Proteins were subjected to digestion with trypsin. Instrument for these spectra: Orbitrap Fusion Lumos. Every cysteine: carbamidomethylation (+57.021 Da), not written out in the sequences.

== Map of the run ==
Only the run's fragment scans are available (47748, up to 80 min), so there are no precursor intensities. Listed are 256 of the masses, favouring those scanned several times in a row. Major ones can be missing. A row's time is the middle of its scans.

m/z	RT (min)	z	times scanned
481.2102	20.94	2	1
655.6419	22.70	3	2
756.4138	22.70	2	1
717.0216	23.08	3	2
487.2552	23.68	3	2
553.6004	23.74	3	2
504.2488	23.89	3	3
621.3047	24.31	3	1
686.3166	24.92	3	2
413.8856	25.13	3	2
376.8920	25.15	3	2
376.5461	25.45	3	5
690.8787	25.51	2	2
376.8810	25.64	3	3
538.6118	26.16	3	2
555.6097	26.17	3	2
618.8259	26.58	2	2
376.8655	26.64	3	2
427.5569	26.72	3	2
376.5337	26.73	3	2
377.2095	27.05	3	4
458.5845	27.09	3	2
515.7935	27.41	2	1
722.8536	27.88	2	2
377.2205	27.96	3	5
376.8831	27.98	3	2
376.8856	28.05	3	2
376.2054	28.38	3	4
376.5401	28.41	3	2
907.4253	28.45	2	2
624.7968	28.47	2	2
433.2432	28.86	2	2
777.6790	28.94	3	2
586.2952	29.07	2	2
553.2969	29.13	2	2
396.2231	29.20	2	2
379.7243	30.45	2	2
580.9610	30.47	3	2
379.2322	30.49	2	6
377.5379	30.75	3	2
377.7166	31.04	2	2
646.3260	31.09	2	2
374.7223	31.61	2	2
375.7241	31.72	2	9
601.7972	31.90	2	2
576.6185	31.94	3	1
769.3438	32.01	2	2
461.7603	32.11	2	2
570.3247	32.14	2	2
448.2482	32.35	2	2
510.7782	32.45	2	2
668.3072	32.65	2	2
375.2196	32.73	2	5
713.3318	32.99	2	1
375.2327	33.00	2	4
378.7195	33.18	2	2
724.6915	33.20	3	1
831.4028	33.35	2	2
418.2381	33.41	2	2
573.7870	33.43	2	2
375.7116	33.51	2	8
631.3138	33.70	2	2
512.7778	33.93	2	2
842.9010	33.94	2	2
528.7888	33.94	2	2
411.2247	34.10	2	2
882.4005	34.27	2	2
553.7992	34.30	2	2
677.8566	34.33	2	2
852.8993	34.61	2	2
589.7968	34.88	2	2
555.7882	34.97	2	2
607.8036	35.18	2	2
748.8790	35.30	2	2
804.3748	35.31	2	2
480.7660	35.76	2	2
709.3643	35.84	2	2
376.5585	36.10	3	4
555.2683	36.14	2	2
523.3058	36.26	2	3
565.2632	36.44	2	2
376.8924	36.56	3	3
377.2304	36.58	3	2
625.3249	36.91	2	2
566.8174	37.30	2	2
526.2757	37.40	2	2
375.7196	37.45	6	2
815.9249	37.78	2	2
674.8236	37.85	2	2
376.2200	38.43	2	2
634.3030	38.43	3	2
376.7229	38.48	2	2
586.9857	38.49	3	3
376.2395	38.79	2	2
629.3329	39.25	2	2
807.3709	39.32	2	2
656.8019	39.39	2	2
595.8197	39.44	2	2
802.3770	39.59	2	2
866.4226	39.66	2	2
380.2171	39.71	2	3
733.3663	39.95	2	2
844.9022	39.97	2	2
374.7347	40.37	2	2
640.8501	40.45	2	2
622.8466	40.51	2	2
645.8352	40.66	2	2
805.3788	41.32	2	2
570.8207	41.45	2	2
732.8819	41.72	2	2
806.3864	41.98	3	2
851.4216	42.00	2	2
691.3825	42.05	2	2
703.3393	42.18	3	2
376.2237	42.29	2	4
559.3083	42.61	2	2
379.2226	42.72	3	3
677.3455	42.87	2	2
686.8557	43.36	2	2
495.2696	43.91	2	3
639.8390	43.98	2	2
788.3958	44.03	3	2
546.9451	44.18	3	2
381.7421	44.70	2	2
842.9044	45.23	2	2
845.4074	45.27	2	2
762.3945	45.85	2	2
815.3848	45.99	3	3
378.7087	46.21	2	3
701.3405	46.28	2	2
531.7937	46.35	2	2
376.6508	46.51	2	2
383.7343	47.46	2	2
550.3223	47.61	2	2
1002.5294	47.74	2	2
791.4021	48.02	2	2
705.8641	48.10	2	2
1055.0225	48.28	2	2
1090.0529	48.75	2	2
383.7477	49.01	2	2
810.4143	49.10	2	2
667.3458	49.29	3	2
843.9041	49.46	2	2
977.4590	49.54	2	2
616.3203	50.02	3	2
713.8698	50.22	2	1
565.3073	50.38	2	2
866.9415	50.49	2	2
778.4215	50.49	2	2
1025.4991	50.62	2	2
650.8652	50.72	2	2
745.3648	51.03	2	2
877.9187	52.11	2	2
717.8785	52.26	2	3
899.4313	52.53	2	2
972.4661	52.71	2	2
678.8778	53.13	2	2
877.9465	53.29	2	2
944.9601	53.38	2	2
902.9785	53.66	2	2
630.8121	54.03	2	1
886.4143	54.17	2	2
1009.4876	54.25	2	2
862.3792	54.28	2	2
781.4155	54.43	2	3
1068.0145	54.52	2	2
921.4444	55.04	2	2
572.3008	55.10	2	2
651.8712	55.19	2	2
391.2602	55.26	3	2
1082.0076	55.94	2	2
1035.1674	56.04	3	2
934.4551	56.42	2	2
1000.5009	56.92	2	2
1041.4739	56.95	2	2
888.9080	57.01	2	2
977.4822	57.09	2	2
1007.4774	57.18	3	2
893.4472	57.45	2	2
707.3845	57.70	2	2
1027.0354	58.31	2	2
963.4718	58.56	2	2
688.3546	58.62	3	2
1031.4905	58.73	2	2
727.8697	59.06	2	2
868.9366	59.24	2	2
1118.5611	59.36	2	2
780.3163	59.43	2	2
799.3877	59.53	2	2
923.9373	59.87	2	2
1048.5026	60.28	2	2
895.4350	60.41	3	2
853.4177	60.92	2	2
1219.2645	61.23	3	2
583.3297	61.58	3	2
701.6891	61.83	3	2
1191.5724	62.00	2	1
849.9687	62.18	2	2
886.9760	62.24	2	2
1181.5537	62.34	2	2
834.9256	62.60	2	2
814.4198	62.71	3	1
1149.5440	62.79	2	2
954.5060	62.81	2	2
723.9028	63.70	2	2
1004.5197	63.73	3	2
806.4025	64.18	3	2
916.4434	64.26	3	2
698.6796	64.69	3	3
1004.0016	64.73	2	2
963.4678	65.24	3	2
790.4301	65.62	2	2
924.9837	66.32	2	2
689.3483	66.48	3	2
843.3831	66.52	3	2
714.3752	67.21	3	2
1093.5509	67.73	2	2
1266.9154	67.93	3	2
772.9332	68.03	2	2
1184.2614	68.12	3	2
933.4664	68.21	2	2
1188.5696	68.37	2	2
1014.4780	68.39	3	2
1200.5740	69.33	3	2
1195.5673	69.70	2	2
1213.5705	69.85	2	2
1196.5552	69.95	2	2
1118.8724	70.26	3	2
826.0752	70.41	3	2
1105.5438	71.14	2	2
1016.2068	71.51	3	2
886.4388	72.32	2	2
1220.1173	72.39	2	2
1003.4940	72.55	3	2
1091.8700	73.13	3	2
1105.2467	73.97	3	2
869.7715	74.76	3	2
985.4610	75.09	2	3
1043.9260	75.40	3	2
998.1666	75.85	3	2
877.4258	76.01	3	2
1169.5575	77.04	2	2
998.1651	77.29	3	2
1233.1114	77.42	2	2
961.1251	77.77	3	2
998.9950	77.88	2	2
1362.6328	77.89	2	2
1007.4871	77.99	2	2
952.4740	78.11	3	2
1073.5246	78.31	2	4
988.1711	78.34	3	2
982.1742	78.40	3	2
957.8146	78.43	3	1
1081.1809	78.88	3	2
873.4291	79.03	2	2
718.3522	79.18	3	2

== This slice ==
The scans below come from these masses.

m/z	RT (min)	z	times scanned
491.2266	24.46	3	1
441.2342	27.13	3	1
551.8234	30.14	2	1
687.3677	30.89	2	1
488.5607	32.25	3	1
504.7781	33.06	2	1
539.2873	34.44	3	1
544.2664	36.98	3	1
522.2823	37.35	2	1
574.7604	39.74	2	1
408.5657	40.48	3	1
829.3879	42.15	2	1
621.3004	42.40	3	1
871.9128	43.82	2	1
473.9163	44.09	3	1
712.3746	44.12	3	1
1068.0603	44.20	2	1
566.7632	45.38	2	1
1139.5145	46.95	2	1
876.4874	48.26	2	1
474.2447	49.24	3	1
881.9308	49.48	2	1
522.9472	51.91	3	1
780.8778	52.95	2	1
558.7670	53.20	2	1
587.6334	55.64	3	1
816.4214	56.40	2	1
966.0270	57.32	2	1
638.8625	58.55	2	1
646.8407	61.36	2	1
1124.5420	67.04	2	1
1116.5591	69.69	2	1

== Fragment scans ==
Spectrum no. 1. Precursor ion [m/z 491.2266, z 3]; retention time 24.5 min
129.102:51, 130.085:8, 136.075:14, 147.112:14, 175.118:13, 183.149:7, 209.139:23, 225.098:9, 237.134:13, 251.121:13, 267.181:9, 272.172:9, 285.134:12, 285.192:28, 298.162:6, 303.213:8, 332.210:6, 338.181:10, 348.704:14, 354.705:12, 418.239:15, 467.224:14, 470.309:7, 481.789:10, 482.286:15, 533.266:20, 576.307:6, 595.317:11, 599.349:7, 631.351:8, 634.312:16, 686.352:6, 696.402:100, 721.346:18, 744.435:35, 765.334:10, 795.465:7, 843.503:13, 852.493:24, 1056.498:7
Assignments:
- y1, 147.112
- y2, 303.213
- y3, 418.239
- y4, 533.266
- y5, 634.312
- y6, 721.346
- y9, 1056.498
- y1-H2O, 129.102
- y1-NH3, 130.085
- a2, 251.121
ID: MFHSTFSTDDRK (confidence 99%)

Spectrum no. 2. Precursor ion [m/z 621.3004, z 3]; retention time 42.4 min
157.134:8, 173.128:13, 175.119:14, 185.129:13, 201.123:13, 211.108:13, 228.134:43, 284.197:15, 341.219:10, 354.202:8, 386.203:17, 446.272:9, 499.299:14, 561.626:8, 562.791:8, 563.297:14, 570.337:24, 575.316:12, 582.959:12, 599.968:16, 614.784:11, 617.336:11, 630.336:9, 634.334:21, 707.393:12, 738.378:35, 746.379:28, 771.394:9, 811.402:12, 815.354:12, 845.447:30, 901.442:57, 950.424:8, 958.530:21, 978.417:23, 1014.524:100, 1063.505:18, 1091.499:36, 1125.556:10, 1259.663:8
Assignments:
- y1, 175.119
- y5, 563.297
- y6, 634.334
- y7, 771.394
- y7 2+, 386.203
- y15 3+, 582.959
- b7, 815.354
- b8, 978.417
- b9, 1091.499
- b10 2+, 614.784
- b2-H2O, 211.108
- a2, 201.123
- a8, 950.424
- a9, 1063.505
ID: DIRDEEGYLHALGMSR (confidence 90%)

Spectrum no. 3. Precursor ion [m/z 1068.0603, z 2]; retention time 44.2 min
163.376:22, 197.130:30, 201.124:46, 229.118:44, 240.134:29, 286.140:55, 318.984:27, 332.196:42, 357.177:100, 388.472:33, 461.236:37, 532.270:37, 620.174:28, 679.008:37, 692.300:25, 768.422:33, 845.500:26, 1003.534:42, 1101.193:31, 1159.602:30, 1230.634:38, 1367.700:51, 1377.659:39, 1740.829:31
Assignments:
- y3, 332.196
- y4, 461.236
- y5, 532.270
- y11, 1159.602
- y12, 1230.634
- y13, 1367.700
- b2, 229.118
- b3, 286.140
- b4, 357.177
- b8, 768.422
- b14, 1377.659
- a2, 201.124
ID: DIGAIAQVHAENGTLIAENAK (confidence 99%)

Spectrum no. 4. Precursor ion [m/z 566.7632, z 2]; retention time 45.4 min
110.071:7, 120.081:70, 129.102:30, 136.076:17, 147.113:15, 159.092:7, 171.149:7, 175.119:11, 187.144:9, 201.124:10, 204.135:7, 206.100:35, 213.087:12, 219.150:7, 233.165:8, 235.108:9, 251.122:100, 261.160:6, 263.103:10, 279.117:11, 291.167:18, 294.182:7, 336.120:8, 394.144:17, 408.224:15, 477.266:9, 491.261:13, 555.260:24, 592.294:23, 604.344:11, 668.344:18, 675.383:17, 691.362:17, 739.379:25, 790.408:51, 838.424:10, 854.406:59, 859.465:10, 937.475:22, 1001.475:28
Assignments:
- y1, 147.113
- y2, 294.182
- y3, 408.224
- y4, 555.260
- y5, 668.344
- y6, 739.379
- y7, 854.406
- y8, 1001.475
- b2, 279.117
- b3, 394.144
- y1-H2O, 129.102
- y4-CH4SO, 491.261
- y5-CH4SO, 604.344
- y6-CH4SO, 675.383
- y7-CH4SO, 790.408
- y8-CH4SO, 937.475
- a2, 251.122
- internal FD-CO, 235.108
- internal FD, 263.103
- imm F, 120.081
ID: MFDAIM[Oxidation]NFK (confidence 99%)

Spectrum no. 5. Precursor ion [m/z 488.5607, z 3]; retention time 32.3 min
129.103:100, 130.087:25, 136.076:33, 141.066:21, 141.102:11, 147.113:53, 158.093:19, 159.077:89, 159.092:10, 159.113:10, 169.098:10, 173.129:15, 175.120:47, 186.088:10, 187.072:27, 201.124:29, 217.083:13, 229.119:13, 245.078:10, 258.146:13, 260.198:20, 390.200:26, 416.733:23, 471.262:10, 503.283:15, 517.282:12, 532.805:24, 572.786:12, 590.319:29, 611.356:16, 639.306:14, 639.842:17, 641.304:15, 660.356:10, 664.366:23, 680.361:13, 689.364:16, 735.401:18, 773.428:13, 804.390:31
Assignments:
- y1, 147.113
- y3, 390.200
- y4, 503.283
- y5, 689.364
- y6, 804.390
- y10 2+, 639.306
- b2, 187.072
- y1-H2O, 129.103
- y1-NH3, 130.087
- y2-H2O, 258.146
- y9-H2O 2+, 572.786
- a2, 159.077
- imm W, 159.092
ID: DADETKN[Deamidated]WINEK (confidence 99%)

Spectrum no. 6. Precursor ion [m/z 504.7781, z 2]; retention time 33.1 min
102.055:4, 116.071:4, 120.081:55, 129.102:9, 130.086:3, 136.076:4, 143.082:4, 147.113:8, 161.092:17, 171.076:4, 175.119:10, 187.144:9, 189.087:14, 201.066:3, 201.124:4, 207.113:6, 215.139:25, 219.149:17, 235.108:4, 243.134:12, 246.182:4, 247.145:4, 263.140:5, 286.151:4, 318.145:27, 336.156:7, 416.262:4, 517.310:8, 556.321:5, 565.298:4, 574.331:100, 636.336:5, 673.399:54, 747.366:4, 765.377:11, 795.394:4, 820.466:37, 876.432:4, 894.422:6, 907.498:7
Assignments:
- y1, 175.119
- y3, 416.262
- y4, 517.310
- y5, 574.331
- y6, 673.399
- y7, 820.466
- y8, 907.498
- b2, 189.087
- b3, 336.156
- y2-NH3, 286.151
- y5-H2O, 556.321
- b2-H2O, 171.076
- b3-H2O, 318.145
- a2, 161.092
- internal TL-CO, 187.144
- internal SF-CO, 207.113
- internal TL, 215.139
- internal FV-CO, 219.149
- internal SF, 235.108
- internal FV, 247.145
- imm F, 120.081
ID: TSFVGTLQR (confidence 99%)

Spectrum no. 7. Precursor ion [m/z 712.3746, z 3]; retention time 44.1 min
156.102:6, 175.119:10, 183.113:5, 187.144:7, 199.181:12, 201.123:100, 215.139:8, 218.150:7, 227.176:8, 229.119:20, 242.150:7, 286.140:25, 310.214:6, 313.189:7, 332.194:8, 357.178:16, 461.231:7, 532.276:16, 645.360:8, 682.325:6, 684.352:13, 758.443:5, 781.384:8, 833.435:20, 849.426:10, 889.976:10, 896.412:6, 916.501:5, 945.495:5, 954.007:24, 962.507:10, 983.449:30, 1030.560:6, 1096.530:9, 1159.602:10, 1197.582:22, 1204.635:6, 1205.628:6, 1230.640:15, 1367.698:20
Same neutral mass as scan 3, in a different charge state and at about the same time. Shared peaks include that scan's b2, b3, b4, y3, y5, y11, y12 and y13.
Assignments:
- y2, 218.150
- y3, 332.194
- y5, 532.276
- y6, 645.360
- y7, 758.443
- y10, 1030.560
- y11, 1159.602
- y12, 1230.640
- y13, 1367.698
- y13 2+, 684.352
- y16 2+, 833.435
- y17 2+, 889.976
- y19 2+, 954.007
- b2, 229.119
- b3, 286.140
- b4, 357.178
- y19-NH3 2+, 945.495
- a2, 201.123
- internal TL-CO, 187.144
- internal LI-CO, 199.181
- internal TL, 215.139
- internal LI, 227.176
- internal IGA, 242.150
- internal IAQ, 313.189
ID: DIGAIAQVHAENGTLIAENAK (confidence 99%)

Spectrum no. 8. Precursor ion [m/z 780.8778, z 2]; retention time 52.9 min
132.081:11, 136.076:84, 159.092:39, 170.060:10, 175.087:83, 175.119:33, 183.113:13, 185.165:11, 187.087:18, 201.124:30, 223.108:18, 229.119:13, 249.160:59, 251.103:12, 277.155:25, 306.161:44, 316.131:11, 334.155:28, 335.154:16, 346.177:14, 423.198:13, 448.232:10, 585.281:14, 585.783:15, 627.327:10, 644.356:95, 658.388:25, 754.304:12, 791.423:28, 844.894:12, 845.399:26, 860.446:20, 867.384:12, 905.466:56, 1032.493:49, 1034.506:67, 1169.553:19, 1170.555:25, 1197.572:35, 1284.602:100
Assignments:
- y1, 175.119
- y3, 448.232
- y5, 644.356
- y6, 791.423
- y7, 905.466
- y8, 1034.506
- y9, 1197.572
- y10, 1284.602
- b2, 277.155
- y5-NH3, 627.327
- b3-H2O, 346.177
- a2, 249.160
- internal LS-H2O, 183.113
- internal LS, 201.124
- internal SY-CO, 223.108
- internal SY, 251.103
- imm Y, 136.076
ID: YLSYENFPVLCR (confidence 99%)
Looks chimeric with: FWEVISDEHGIDPTGTYHGDSDLQLER, charge 4, m/z 779.86; its peaks: b2 334.155, y5 658.388, y7 860.446, y9 1032.493, y10 1169.553

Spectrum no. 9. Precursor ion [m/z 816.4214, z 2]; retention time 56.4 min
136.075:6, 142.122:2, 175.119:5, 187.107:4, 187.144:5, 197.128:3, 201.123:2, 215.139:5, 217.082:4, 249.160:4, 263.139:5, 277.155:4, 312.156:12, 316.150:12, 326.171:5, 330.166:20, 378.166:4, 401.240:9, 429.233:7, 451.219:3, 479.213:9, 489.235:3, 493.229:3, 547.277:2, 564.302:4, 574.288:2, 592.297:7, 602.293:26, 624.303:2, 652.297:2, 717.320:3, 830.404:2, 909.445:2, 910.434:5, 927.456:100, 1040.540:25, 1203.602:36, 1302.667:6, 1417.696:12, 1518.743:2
Assignments:
- y1, 175.119
- y4, 602.293
- y5, 717.320
- y6, 830.404
- y7, 927.456
- y8, 1040.540
- y9, 1203.602
- y10, 1302.667
- y11, 1417.696
- y12, 1518.743
- b2, 215.139
- b3, 330.166
- b4, 429.233
- b5, 592.297
- y7-H2O, 909.445
- y7-NH3, 910.434
- b2-H2O, 197.128
- b3-H2O, 312.156
- b5-H2O, 574.288
- a2, 187.144
- a4, 401.240
- a5, 564.302
- internal TD, 217.082
- internal YI-CO, 249.160
- internal VY, 263.139
- internal YI, 277.155
- internal TDV, 316.150
- internal PLD, 326.171
- internal DVY, 378.166
- internal TDVY, 479.213
- internal PLDY, 489.235
- internal PLDYY, 652.297
- imm Y, 136.075
ID: ITDVYIPLDYYTR (confidence 99%)

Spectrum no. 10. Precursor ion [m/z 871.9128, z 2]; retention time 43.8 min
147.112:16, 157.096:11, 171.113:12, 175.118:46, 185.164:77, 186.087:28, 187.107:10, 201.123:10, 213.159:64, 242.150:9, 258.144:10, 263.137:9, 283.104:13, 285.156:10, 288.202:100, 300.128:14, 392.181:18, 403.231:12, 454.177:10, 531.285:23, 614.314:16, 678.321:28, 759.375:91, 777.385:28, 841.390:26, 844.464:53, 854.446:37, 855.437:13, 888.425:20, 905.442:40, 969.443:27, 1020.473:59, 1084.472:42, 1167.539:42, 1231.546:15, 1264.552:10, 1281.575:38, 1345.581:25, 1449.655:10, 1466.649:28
Assignments:
- y1, 175.118
- y2, 288.202
- y3, 403.231
- y4, 531.285
- y5, 678.321
- y6, 841.390
- y7, 969.443
- y8, 1084.472
- y9, 1231.546
- y10, 1345.581
- b2, 213.159
- y6-CH4SO, 777.385
- y7-CH4SO, 905.442
- y8-CH4SO, 1020.473
- y9-CH4SO, 1167.539
- y10-CH4SO, 1281.575
- a2, 185.164
- internal VG, 157.096
- internal GQ, 186.087
- internal VGQ, 285.156
- internal GQN, 300.128
ID: LVGQNFDQYM[Oxidation]QDLR (confidence 99%)

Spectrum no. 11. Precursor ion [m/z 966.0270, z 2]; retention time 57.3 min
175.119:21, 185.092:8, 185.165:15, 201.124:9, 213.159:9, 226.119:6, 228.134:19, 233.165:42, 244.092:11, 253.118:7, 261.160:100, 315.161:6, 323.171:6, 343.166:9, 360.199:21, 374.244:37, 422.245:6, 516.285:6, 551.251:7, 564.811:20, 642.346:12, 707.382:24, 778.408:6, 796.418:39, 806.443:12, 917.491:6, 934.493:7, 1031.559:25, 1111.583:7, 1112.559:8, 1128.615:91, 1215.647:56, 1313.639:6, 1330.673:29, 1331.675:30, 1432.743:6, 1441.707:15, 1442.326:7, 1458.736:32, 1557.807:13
Assignments:
- y1, 175.119
- y3, 360.199
- y6, 707.382
- y7, 806.443
- y9, 1031.559
- y9 2+, 516.285
- y10, 1128.615
- y10 2+, 564.811
- y11, 1215.647
- y12, 1330.673
- b2, 261.160
- y8-NH3, 917.491
- y10-NH3, 1111.583
- y12-NH3, 1313.639
- y13-NH3, 1441.707
- a2, 233.165
- internal SP, 185.092
- internal VI-CO, 185.165
- internal VI, 213.159
- internal PQ, 226.119
- internal QV, 228.134
- internal QD, 244.092
- internal PPQ, 323.171
- y12 13C, 1331.675
ID: LFVIQDSPPQVSFIGQR (confidence 50%); LFIVQDSPPQVSFIGQR (confidence 45%)
Two adjacent residues could be the other way round.

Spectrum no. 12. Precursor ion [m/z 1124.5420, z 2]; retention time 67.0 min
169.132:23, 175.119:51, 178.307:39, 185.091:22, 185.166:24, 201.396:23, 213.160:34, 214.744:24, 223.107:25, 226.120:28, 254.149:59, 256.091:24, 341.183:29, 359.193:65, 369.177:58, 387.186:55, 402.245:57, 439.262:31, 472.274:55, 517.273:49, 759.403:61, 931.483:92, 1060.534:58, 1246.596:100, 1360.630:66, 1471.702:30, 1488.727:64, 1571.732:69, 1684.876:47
Assignments:
- y1, 175.119
- y3, 402.245
- y4, 517.273
- y6, 759.403
- y8, 931.483
- y9, 1060.534
- y10, 1246.596
- y11, 1360.630
- y12, 1488.727
- b4, 387.186
- b4-H2O, 369.177
- b13-H2O, 1471.702
- a4, 359.193
ID: LGSEILM[Oxidation]QNWETALEDLNR (confidence 90%)

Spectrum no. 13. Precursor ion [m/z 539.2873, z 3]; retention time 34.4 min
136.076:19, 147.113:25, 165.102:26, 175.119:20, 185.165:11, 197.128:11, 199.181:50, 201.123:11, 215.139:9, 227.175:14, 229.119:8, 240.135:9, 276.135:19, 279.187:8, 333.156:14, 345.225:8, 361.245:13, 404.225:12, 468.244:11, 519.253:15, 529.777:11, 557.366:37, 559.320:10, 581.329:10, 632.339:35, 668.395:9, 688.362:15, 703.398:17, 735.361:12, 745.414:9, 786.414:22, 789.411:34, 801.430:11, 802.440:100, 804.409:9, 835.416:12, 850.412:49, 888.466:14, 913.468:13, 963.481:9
Assignments:
- y1, 147.113
- y3, 361.245
- y5, 557.366
- y5 2+, 279.187
- y7, 801.430
- y8, 888.466
- y6-H2O, 668.395
- b2-H2O, 240.135
- b4-H2O, 468.244
- b5-H2O, 581.329
ID: EKVELESDEPVTIK (confidence 90%)

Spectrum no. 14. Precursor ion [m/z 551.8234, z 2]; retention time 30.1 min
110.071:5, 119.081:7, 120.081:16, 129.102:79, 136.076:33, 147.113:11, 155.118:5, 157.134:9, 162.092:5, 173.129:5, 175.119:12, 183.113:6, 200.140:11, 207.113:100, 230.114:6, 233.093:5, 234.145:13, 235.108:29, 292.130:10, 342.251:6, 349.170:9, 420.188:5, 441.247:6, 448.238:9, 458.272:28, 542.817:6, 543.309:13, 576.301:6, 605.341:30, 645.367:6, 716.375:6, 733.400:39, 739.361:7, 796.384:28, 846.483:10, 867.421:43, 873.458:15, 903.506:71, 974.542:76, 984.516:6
Assignments:
- y1, 175.119
- y4, 458.272
- y5, 605.341
- y6, 733.400
- y7, 846.483
- y8, 903.506
- y9, 974.542
- b2, 200.140
- b6, 645.367
- y4-NH3, 441.247
- y6-NH3, 716.375
- b2-NH3, 183.113
- precursor-H2O 2+, 542.817
- precursor-NH3 2+, 543.309
- imm F, 120.081
ID: KAGLQFPVSR (confidence 99%)

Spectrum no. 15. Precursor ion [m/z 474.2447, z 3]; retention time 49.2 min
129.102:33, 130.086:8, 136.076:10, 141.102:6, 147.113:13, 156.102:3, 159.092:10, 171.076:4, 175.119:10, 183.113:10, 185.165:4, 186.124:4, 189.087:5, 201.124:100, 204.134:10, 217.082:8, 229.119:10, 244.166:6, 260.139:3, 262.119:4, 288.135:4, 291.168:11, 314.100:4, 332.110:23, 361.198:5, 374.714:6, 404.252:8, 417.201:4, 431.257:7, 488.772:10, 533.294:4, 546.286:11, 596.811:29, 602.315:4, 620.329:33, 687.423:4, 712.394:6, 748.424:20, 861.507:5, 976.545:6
Assignments:
- y1, 147.113
- y2, 204.134
- y3, 291.168
- y4, 404.252
- y5, 533.294
- y6, 620.329
- y7, 748.424
- y7 2+, 374.714
- y8, 861.507
- y8 2+, 431.257
- y9, 976.545
- y9 2+, 488.772
- y10 2+, 546.286
- y11 2+, 596.811
- b2, 229.119
- y1-H2O, 129.102
- y1-NH3, 130.086
- y2-H2O, 186.124
- y6-H2O, 602.315
- a2, 201.124
- internal TD-CO, 189.087
- internal TD, 217.082
- internal TDD-H2O, 314.100
- internal TDD, 332.110
- internal SELS, 417.201
ID: N[Deamidated]LTDDLKSELSGK (confidence 98%)

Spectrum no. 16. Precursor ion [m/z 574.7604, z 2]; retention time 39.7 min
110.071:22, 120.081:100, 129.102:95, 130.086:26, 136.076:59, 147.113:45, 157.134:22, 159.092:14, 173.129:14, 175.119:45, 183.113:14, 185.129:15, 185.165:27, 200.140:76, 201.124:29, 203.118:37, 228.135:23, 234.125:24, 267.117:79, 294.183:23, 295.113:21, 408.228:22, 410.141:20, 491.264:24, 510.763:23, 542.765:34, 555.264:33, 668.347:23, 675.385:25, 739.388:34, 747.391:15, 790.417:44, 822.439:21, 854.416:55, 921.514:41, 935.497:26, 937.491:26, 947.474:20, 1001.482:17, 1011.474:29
Relative to scan 4, the neutral mass is about 15.99 Da heavier. Recurring here: that scan's y1, y2, y3, y4, y5, y6, y7 and y8. Shifted by that mass: scan 4's b2 to 295.113, b3 to 410.141.
Assignments:
- y1, 147.113
- y2, 294.183
- y3, 408.228
- y4, 555.264
- y5, 668.347
- y6, 739.388
- y7, 854.416
- y8, 1001.482
- b2, 295.113
- b3, 410.141
- y1-H2O, 129.102
- y1-NH3, 130.086
- y4-CH4SO, 491.264
- y6-CH4SO, 675.385
- y7-CH4SO, 790.417
- y8-CH4SO, 937.491
- a2, 267.117
- precursor-CH4SO 2+, 542.765
- imm F, 120.081
ID: M[Oxidation]FDAIM[Oxidation]NFK (confidence 99%)

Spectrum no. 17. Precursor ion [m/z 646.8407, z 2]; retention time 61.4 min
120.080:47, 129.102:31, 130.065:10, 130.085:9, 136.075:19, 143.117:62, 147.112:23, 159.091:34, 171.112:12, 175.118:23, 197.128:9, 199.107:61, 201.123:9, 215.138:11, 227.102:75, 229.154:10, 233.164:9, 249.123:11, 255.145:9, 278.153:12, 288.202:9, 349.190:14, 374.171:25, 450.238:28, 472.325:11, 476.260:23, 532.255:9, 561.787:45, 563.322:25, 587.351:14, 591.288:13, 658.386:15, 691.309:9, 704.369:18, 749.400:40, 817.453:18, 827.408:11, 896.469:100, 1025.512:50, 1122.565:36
Assignments:
- y1, 147.112
- y2, 278.153
- y3, 349.190
- y4, 450.238
- y5, 563.322
- y6, 749.400
- y7, 896.469
- y8, 1025.512
- y9, 1122.565
- y9 2+, 561.787
- b2, 171.112
- y1-H2O, 129.102
- y1-NH3, 130.085
- a2, 143.117
- internal LT-H2O, 197.128
- internal PE-CO, 199.107
- internal LT, 215.138
- internal PE, 227.102
- internal PEF, 374.171
- imm F, 120.080
- imm W, 159.091
ID: GIPEFWLTAMK (confidence 99%)

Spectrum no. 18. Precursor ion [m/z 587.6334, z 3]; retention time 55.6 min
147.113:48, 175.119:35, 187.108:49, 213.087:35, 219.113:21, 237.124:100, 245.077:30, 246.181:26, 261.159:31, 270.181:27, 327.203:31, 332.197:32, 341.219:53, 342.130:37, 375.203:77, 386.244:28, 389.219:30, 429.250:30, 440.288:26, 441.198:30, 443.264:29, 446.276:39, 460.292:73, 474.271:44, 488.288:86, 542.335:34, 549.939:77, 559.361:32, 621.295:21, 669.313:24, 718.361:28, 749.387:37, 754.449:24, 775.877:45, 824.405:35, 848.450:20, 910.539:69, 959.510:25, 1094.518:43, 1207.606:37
Assignments:
- y1, 147.113
- y2, 246.181
- y5, 621.295
- y6, 749.387
- y6 2+, 375.203
- y7, 848.450
- y9, 1094.518
- y10, 1207.606
- y12 2+, 718.361
- y13 2+, 775.877
- y14 2+, 824.405
- y14 3+, 549.939
- internal PDE, 342.130
- internal PDEV, 441.198
- internal PDEVID, 669.313
ID: IPDEVIDMVKDEMVK (confidence 99%)

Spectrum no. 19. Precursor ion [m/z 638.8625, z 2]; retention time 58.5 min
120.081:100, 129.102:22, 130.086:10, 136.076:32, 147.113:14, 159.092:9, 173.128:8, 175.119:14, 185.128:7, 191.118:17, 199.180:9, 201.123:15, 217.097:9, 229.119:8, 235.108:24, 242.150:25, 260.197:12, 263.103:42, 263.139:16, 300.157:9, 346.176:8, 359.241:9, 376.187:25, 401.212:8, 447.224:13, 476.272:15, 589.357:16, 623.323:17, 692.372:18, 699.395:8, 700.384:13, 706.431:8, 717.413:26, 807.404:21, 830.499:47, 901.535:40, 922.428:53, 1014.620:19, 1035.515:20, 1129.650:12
Assignments:
- y1, 147.113
- y2, 260.197
- y4, 476.272
- y5, 589.357
- y6, 717.413
- y7, 830.499
- y8, 901.535
- y9, 1014.620
- y10, 1129.650
- b2, 263.103
- b3, 376.187
- b4, 447.224
- y1-H2O, 129.102
- y1-NH3, 130.086
- y6-NH3, 700.384
- a2, 235.108
- internal LS-CO, 173.128
- internal LA, 185.128
- internal LS, 201.123
- internal DL, 229.119
- internal IQ, 242.150
- internal DLA, 300.157
- imm F, 120.081
ID: FDLAIQLSELK (confidence 99%)

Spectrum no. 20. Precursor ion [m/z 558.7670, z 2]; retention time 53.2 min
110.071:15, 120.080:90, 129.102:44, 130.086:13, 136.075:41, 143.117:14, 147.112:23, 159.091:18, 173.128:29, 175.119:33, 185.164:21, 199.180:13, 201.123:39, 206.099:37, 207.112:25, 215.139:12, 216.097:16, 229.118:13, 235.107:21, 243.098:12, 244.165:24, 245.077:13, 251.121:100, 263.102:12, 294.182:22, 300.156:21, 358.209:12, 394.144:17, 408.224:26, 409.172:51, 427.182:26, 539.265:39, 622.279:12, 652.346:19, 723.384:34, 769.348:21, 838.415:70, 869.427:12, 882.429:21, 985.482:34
Relative to scan 4, this peptide measures about 15.99 Da lighter. The peaks in common include that scan's b3, y1, y2 and y3. Moved by the same mass: scan 4's y4 to 539.265, y5 to 652.346, y6 to 723.384, y7 to 838.415, y8 to 985.482.
Assignments:
- y1, 147.112
- y2, 294.182
- y3, 408.224
- y4, 539.265
- y5, 652.346
- y6, 723.384
- y7, 838.415
- y8, 985.482
- b3, 394.144
- y1-H2O, 129.102
- y1-NH3, 130.086
- a2, 251.121
- internal FD-CO, 235.107
- internal FD, 263.102
- internal DAI, 300.156
- imm F, 120.080
ID: MFDAIMNFK (confidence 99%)

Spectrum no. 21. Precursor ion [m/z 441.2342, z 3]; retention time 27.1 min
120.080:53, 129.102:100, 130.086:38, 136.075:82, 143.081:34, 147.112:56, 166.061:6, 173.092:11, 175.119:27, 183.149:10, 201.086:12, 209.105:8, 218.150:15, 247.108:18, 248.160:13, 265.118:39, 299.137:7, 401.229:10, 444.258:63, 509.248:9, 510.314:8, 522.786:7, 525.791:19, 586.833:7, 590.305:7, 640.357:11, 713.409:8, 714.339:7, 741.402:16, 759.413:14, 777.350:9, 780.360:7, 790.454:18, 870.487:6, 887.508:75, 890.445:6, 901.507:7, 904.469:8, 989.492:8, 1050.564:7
Assignments:
- y1, 147.112
- y7, 790.454
- y8, 887.508
- y8 2+, 444.258
- y9, 1050.564
- y9 2+, 525.791
- y10 2+, 590.305
- b2, 143.081
- y1-H2O, 129.102
- y1-NH3, 130.086
- y8-NH3, 870.487
- internal AE-CO, 173.092
- internal AE, 201.086
- imm F, 120.080
- imm Y, 136.075
ID: AAEYPFR[Methyl]PAASK (confidence 25%)

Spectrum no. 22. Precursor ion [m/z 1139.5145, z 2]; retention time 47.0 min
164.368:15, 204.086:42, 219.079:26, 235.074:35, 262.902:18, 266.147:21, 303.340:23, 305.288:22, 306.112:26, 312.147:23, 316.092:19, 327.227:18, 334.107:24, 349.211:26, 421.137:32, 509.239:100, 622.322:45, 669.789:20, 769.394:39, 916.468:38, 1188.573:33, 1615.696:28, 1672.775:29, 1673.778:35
Assignments: nothing assigned
ID: not identified

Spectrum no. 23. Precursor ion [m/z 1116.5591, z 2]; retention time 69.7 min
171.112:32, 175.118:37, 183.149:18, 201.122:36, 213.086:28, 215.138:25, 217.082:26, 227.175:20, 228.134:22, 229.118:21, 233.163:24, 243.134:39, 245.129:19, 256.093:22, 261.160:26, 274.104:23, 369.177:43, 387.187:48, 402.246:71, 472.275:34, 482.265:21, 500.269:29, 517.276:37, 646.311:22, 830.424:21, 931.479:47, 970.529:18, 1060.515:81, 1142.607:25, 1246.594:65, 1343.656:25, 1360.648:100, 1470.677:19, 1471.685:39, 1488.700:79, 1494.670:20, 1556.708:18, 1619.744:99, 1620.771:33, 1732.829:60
Against scan 12, this peptide measures about 15.97 Da lighter. The peaks in common include that scan's y1, y3, y4, y8, y9, y10, y11 and y12.
Assignments:
- y1, 175.118
- y3, 402.246
- y4, 517.276
- y5, 646.311
- y7, 830.424
- y8, 931.479
- y9, 1060.515
- y10, 1246.594
- y11, 1360.648
- y12, 1488.700
- y13, 1619.744
- y14, 1732.829
- b2, 171.112
- b4, 387.187
- b5, 500.269
- y12-H2O, 1470.677
- y12-NH3, 1471.685
- b4-H2O, 369.177
- b5-H2O, 482.265
- a5, 472.275
- internal DL-CO, 201.122
- internal EI-CO, 215.138
- internal SE, 217.082
- internal IL, 227.175
- internal LN, 228.134
- internal DL, 229.118
- internal EI, 243.134
- internal LM, 245.129
- internal GSE-H2O, 256.093
- internal GSE, 274.104
ID: LGSEILMQNWETALEDLNR (confidence 99%)

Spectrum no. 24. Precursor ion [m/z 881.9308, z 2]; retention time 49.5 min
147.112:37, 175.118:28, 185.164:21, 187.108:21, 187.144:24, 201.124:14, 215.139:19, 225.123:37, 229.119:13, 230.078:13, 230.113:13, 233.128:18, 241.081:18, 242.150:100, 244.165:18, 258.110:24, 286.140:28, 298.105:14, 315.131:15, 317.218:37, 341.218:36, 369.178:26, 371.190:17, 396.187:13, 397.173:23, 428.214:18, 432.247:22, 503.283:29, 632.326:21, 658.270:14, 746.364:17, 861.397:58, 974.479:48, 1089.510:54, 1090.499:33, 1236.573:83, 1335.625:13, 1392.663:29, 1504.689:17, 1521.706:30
Assignments:
- y1, 147.112
- y3, 317.218
- y4, 432.247
- y5, 503.283
- y6, 632.326
- y7, 746.364
- y8, 861.397
- y9, 974.479
- y10, 1089.510
- y11, 1236.573
- y12, 1335.625
- y13, 1392.663
- y14, 1521.706
- b2, 242.150
- b3, 371.190
- b4, 428.214
- y14-NH3, 1504.689
- b2-NH3, 225.123
- internal DI-CO, 201.124
- internal DI, 229.119
- internal N[Deamidated]N, 230.078
- internal QE-CO, 230.113
- internal QE, 258.110
- internal EGV, 286.140
- internal QEG, 315.131
ID: IQEGVFDIN[Deamidated]NEAN[Deamidated]GIK (confidence 90%); IQEGVFDINN[Deamidated]EAN[Deamidated]GIK (confidence 10%)
The fragments leave the site open.

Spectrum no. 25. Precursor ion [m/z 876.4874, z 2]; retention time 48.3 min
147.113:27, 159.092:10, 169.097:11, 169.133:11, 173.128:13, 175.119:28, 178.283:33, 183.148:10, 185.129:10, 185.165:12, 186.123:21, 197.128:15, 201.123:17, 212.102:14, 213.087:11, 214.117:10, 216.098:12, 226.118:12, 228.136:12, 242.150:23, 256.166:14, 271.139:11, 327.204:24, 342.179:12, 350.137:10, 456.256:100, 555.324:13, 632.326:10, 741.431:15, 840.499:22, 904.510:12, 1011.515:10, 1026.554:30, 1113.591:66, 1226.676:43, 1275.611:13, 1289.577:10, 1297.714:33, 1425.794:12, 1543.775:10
Assignments:
- y1, 175.119
- y4, 456.256
- y5, 555.324
- y7, 741.431
- y8, 840.499
- y10, 1026.554
- y11, 1113.591
- y12, 1226.676
- y13, 1297.714
- y14, 1425.794
- b3, 256.166
- b4, 327.204
- y3-NH3, 342.179
- internal VP-CO, 169.133
- internal LS-CO, 173.128
- internal AI, 185.129
- internal VP, 197.128
- internal LS, 201.123
- internal AQA, 271.139
ID: AAIAQALSGEVSVVPPSR (confidence 99%)

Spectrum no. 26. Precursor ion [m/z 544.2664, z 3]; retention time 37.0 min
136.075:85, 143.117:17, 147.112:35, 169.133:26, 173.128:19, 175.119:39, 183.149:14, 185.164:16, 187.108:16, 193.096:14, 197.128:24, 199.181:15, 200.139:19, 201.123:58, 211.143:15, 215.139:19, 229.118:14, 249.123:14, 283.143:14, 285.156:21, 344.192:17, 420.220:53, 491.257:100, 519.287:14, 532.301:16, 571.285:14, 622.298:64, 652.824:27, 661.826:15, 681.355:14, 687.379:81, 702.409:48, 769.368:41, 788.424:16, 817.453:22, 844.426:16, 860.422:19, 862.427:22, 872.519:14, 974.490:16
Assignments: nothing assigned
ID: no peptide assigned

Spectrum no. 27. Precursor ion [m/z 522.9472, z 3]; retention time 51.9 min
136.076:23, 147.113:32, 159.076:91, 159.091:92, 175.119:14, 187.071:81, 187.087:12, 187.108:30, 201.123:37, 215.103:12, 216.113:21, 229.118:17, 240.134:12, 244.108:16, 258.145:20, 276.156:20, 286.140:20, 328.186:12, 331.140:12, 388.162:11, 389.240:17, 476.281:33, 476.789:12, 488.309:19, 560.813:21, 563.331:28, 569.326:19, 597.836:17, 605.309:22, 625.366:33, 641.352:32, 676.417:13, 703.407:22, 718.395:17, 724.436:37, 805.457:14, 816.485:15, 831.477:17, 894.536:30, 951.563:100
Assignments:
- y1, 147.113
- y2, 276.156
- y3, 389.240
- y4, 488.309
- y5, 625.366
- y6, 724.436
- y8, 894.536
- y9, 951.563
- y9 2+, 476.281
- y10 2+, 569.326
- y11 2+, 597.836
- y12 2+, 641.352
- b2, 187.071
- b3, 286.140
- y10-NH3 2+, 560.813
- a2, 159.076
- a3, 258.145
- internal VS, 187.108
- internal GW-CO, 216.113
- internal GW, 244.108
- internal SGW, 331.140
- internal SGWG, 388.162
- imm W, 159.091
ID: DAVSGWGGIVHVIEK (confidence 99%)

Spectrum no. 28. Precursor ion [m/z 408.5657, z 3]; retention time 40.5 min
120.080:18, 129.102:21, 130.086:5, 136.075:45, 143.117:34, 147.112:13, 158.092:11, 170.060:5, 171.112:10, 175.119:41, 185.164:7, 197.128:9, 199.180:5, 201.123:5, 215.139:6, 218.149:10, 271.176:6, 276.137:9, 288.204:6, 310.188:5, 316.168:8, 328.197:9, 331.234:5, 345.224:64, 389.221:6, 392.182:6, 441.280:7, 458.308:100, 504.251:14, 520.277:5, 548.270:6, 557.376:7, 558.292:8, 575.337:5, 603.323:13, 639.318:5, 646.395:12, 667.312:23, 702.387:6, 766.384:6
Assignments:
- y1, 175.119
- y2, 288.204
- y3, 345.224
- y4, 458.308
- y5, 557.376
- b2, 276.137
- b3, 389.221
- b4, 504.251
- b5, 667.312
- b6, 766.384
- y1-NH3, 158.092
- y2-NH3, 271.176
- y3-NH3, 328.197
- y4-NH3, 441.280
- a5, 639.318
- internal LG-CO, 143.117
- internal LG, 171.112
- internal LDY, 392.182
- internal KLDY, 520.277
- imm Y, 136.075
ID: M[Oxidation]KLDYVLGLR (confidence 99%)

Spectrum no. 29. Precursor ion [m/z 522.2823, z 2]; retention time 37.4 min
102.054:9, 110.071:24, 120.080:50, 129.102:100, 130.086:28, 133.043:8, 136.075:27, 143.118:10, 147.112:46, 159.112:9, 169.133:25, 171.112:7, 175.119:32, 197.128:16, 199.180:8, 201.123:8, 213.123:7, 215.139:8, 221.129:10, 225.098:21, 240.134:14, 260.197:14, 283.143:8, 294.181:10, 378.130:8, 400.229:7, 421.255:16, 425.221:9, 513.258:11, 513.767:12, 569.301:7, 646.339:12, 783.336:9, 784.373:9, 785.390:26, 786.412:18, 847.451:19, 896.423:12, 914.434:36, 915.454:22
Assignments:
- y1, 147.112
- y2, 294.181
- y3, 425.221
- y6, 786.412
- y7, 915.454
- y1-H2O, 129.102
- y1-NH3, 130.086
- b2-H2O, 240.134
- precursor-NH3 2+, 513.767
- imm E, 102.054
- imm F, 120.080
ID: KEFTIMFK (confidence 99%)

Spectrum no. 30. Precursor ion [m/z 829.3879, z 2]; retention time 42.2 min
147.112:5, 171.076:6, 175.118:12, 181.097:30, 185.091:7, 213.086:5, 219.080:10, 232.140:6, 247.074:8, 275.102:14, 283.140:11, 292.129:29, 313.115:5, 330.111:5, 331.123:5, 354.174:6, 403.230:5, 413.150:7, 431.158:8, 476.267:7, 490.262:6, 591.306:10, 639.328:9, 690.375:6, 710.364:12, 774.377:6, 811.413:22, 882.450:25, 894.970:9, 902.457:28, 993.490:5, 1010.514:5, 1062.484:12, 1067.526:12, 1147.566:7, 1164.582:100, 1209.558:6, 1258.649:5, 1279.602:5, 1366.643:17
Assignments:
- y1, 175.118
- y2, 232.140
- y4, 476.267
- y5, 639.328
- y6, 710.364
- y7, 811.413
- y8, 882.450
- y9, 1010.514
- y10, 1067.526
- y11, 1164.582
- y12, 1279.602
- y13, 1366.643
- b2, 292.129
- y9-NH3, 993.490
- y11-NH3, 1147.566
- b2-NH3, 275.102
- internal DP-CO, 185.091
- internal DP, 213.086
- internal PGQ, 283.140
- internal QSD-H2O, 313.115
- internal QSD, 331.123
- internal PGQA, 354.174
ID: YQSDPGQATAYMLGR (confidence 99%)

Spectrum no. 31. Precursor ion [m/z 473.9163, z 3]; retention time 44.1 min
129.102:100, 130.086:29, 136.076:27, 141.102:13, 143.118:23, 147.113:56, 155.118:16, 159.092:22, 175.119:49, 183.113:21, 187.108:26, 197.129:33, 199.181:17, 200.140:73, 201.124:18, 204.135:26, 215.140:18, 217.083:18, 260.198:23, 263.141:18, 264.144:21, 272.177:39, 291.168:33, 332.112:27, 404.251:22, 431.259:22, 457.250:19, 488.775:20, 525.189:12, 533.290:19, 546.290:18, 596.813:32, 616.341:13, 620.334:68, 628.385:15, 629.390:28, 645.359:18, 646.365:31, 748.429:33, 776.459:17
Against scan 15, this peptide measures about 0.99 Da lighter. The peaks in common include that scan's y4, y5, y6, y7, y8 2+, y9 2+, y10 2+ and y11 2+.
Assignments:
- y1, 147.113
- y2, 204.135
- y3, 291.168
- y4, 404.251
- y5, 533.290
- y6, 620.334
- y7, 748.429
- y8 2+, 431.259
- y9 2+, 488.775
- y10 2+, 546.290
- y11 2+, 596.813
- y1-H2O, 129.102
- y1-NH3, 130.086
- y2-NH3, 187.108
- a2, 200.140
- internal LS-H2O, 183.113
- internal LT-H2O, 197.129
- internal LS, 201.124
- internal LT, 215.140
- internal TD, 217.083
- internal TDD, 332.112
ID: NLTDDLKSELSGK (confidence 99%)

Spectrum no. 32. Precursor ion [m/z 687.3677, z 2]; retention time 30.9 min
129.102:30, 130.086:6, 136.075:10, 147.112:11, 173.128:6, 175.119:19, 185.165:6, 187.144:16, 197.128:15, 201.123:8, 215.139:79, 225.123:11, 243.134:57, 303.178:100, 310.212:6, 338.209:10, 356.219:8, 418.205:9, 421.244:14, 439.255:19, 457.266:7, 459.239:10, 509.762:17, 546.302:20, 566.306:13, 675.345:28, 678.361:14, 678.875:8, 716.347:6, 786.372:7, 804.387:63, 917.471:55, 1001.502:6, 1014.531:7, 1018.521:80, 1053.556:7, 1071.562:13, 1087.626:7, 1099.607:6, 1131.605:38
Assignments:
- y1, 175.119
- y2, 303.178
- y3, 418.205
- y4, 546.302
- y5, 675.345
- y6, 804.387
- y7, 917.471
- y7 2+, 459.239
- y8, 1018.521
- y8 2+, 509.762
- y9, 1131.605
- y9 2+, 566.306
- b2, 243.134
- b3, 356.219
- b4, 457.266
- b9, 1071.562
- y6-H2O, 786.372
- y8-NH3, 1001.502
- b2-H2O, 225.123
- b3-H2O, 338.209
- b4-H2O, 439.255
- b9-H2O, 1053.556
- a2, 215.139
- precursor-H2O 2+, 678.361
ID: ELLTLEEKDQR (confidence 99%)

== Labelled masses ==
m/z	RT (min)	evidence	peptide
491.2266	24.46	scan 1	MFHSTFSTDDRK
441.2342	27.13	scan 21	AAEYPFR[Methyl]PAASK (only a guess)
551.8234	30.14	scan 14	KAGLQFPVSR
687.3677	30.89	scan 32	ELLTLEEKDQR
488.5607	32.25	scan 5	DADETKN[Deamidated]WINEK
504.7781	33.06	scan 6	TSFVGTLQR
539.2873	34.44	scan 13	EKVELESDEPVTIK
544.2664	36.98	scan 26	unknown
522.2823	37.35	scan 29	KEFTIMFK
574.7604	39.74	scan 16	M[Oxidation]FDAIM[Oxidation]NFK
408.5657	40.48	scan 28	M[Oxidation]KLDYVLGLR
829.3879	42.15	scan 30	YQSDPGQATAYMLGR
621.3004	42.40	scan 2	DIRDEEGYLHALGMSR
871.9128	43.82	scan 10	LVGQNFDQYM[Oxidation]QDLR
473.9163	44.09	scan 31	NLTDDLKSELSGK
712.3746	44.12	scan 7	DIGAIAQVHAENGTLIAENAK
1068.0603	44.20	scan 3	DIGAIAQVHAENGTLIAENAK
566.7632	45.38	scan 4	MFDAIM[Oxidation]NFK
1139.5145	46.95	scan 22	unknown
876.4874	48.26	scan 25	AAIAQALSGEVSVVPPSR
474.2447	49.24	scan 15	N[Deamidated]LTDDLKSELSGK
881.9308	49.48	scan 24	IQEGVFDIN[Deamidated]NEAN[Deamidated]GIK (site uncertain)
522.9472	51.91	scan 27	DAVSGWGGIVHVIEK
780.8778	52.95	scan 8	YLSYENFPVLCR
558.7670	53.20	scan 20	MFDAIMNFK
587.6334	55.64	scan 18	IPDEVIDMVKDEMVK
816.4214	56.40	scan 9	ITDVYIPLDYYTR
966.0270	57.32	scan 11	LFVIQDSPPQVSFIGQR (uncertain)
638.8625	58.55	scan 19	FDLAIQLSELK
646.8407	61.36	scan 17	GIPEFWLTAMK
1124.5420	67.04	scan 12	LGSEILM[Oxidation]QNWETALEDLNR
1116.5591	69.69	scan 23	LGSEILMQNWETALEDLNR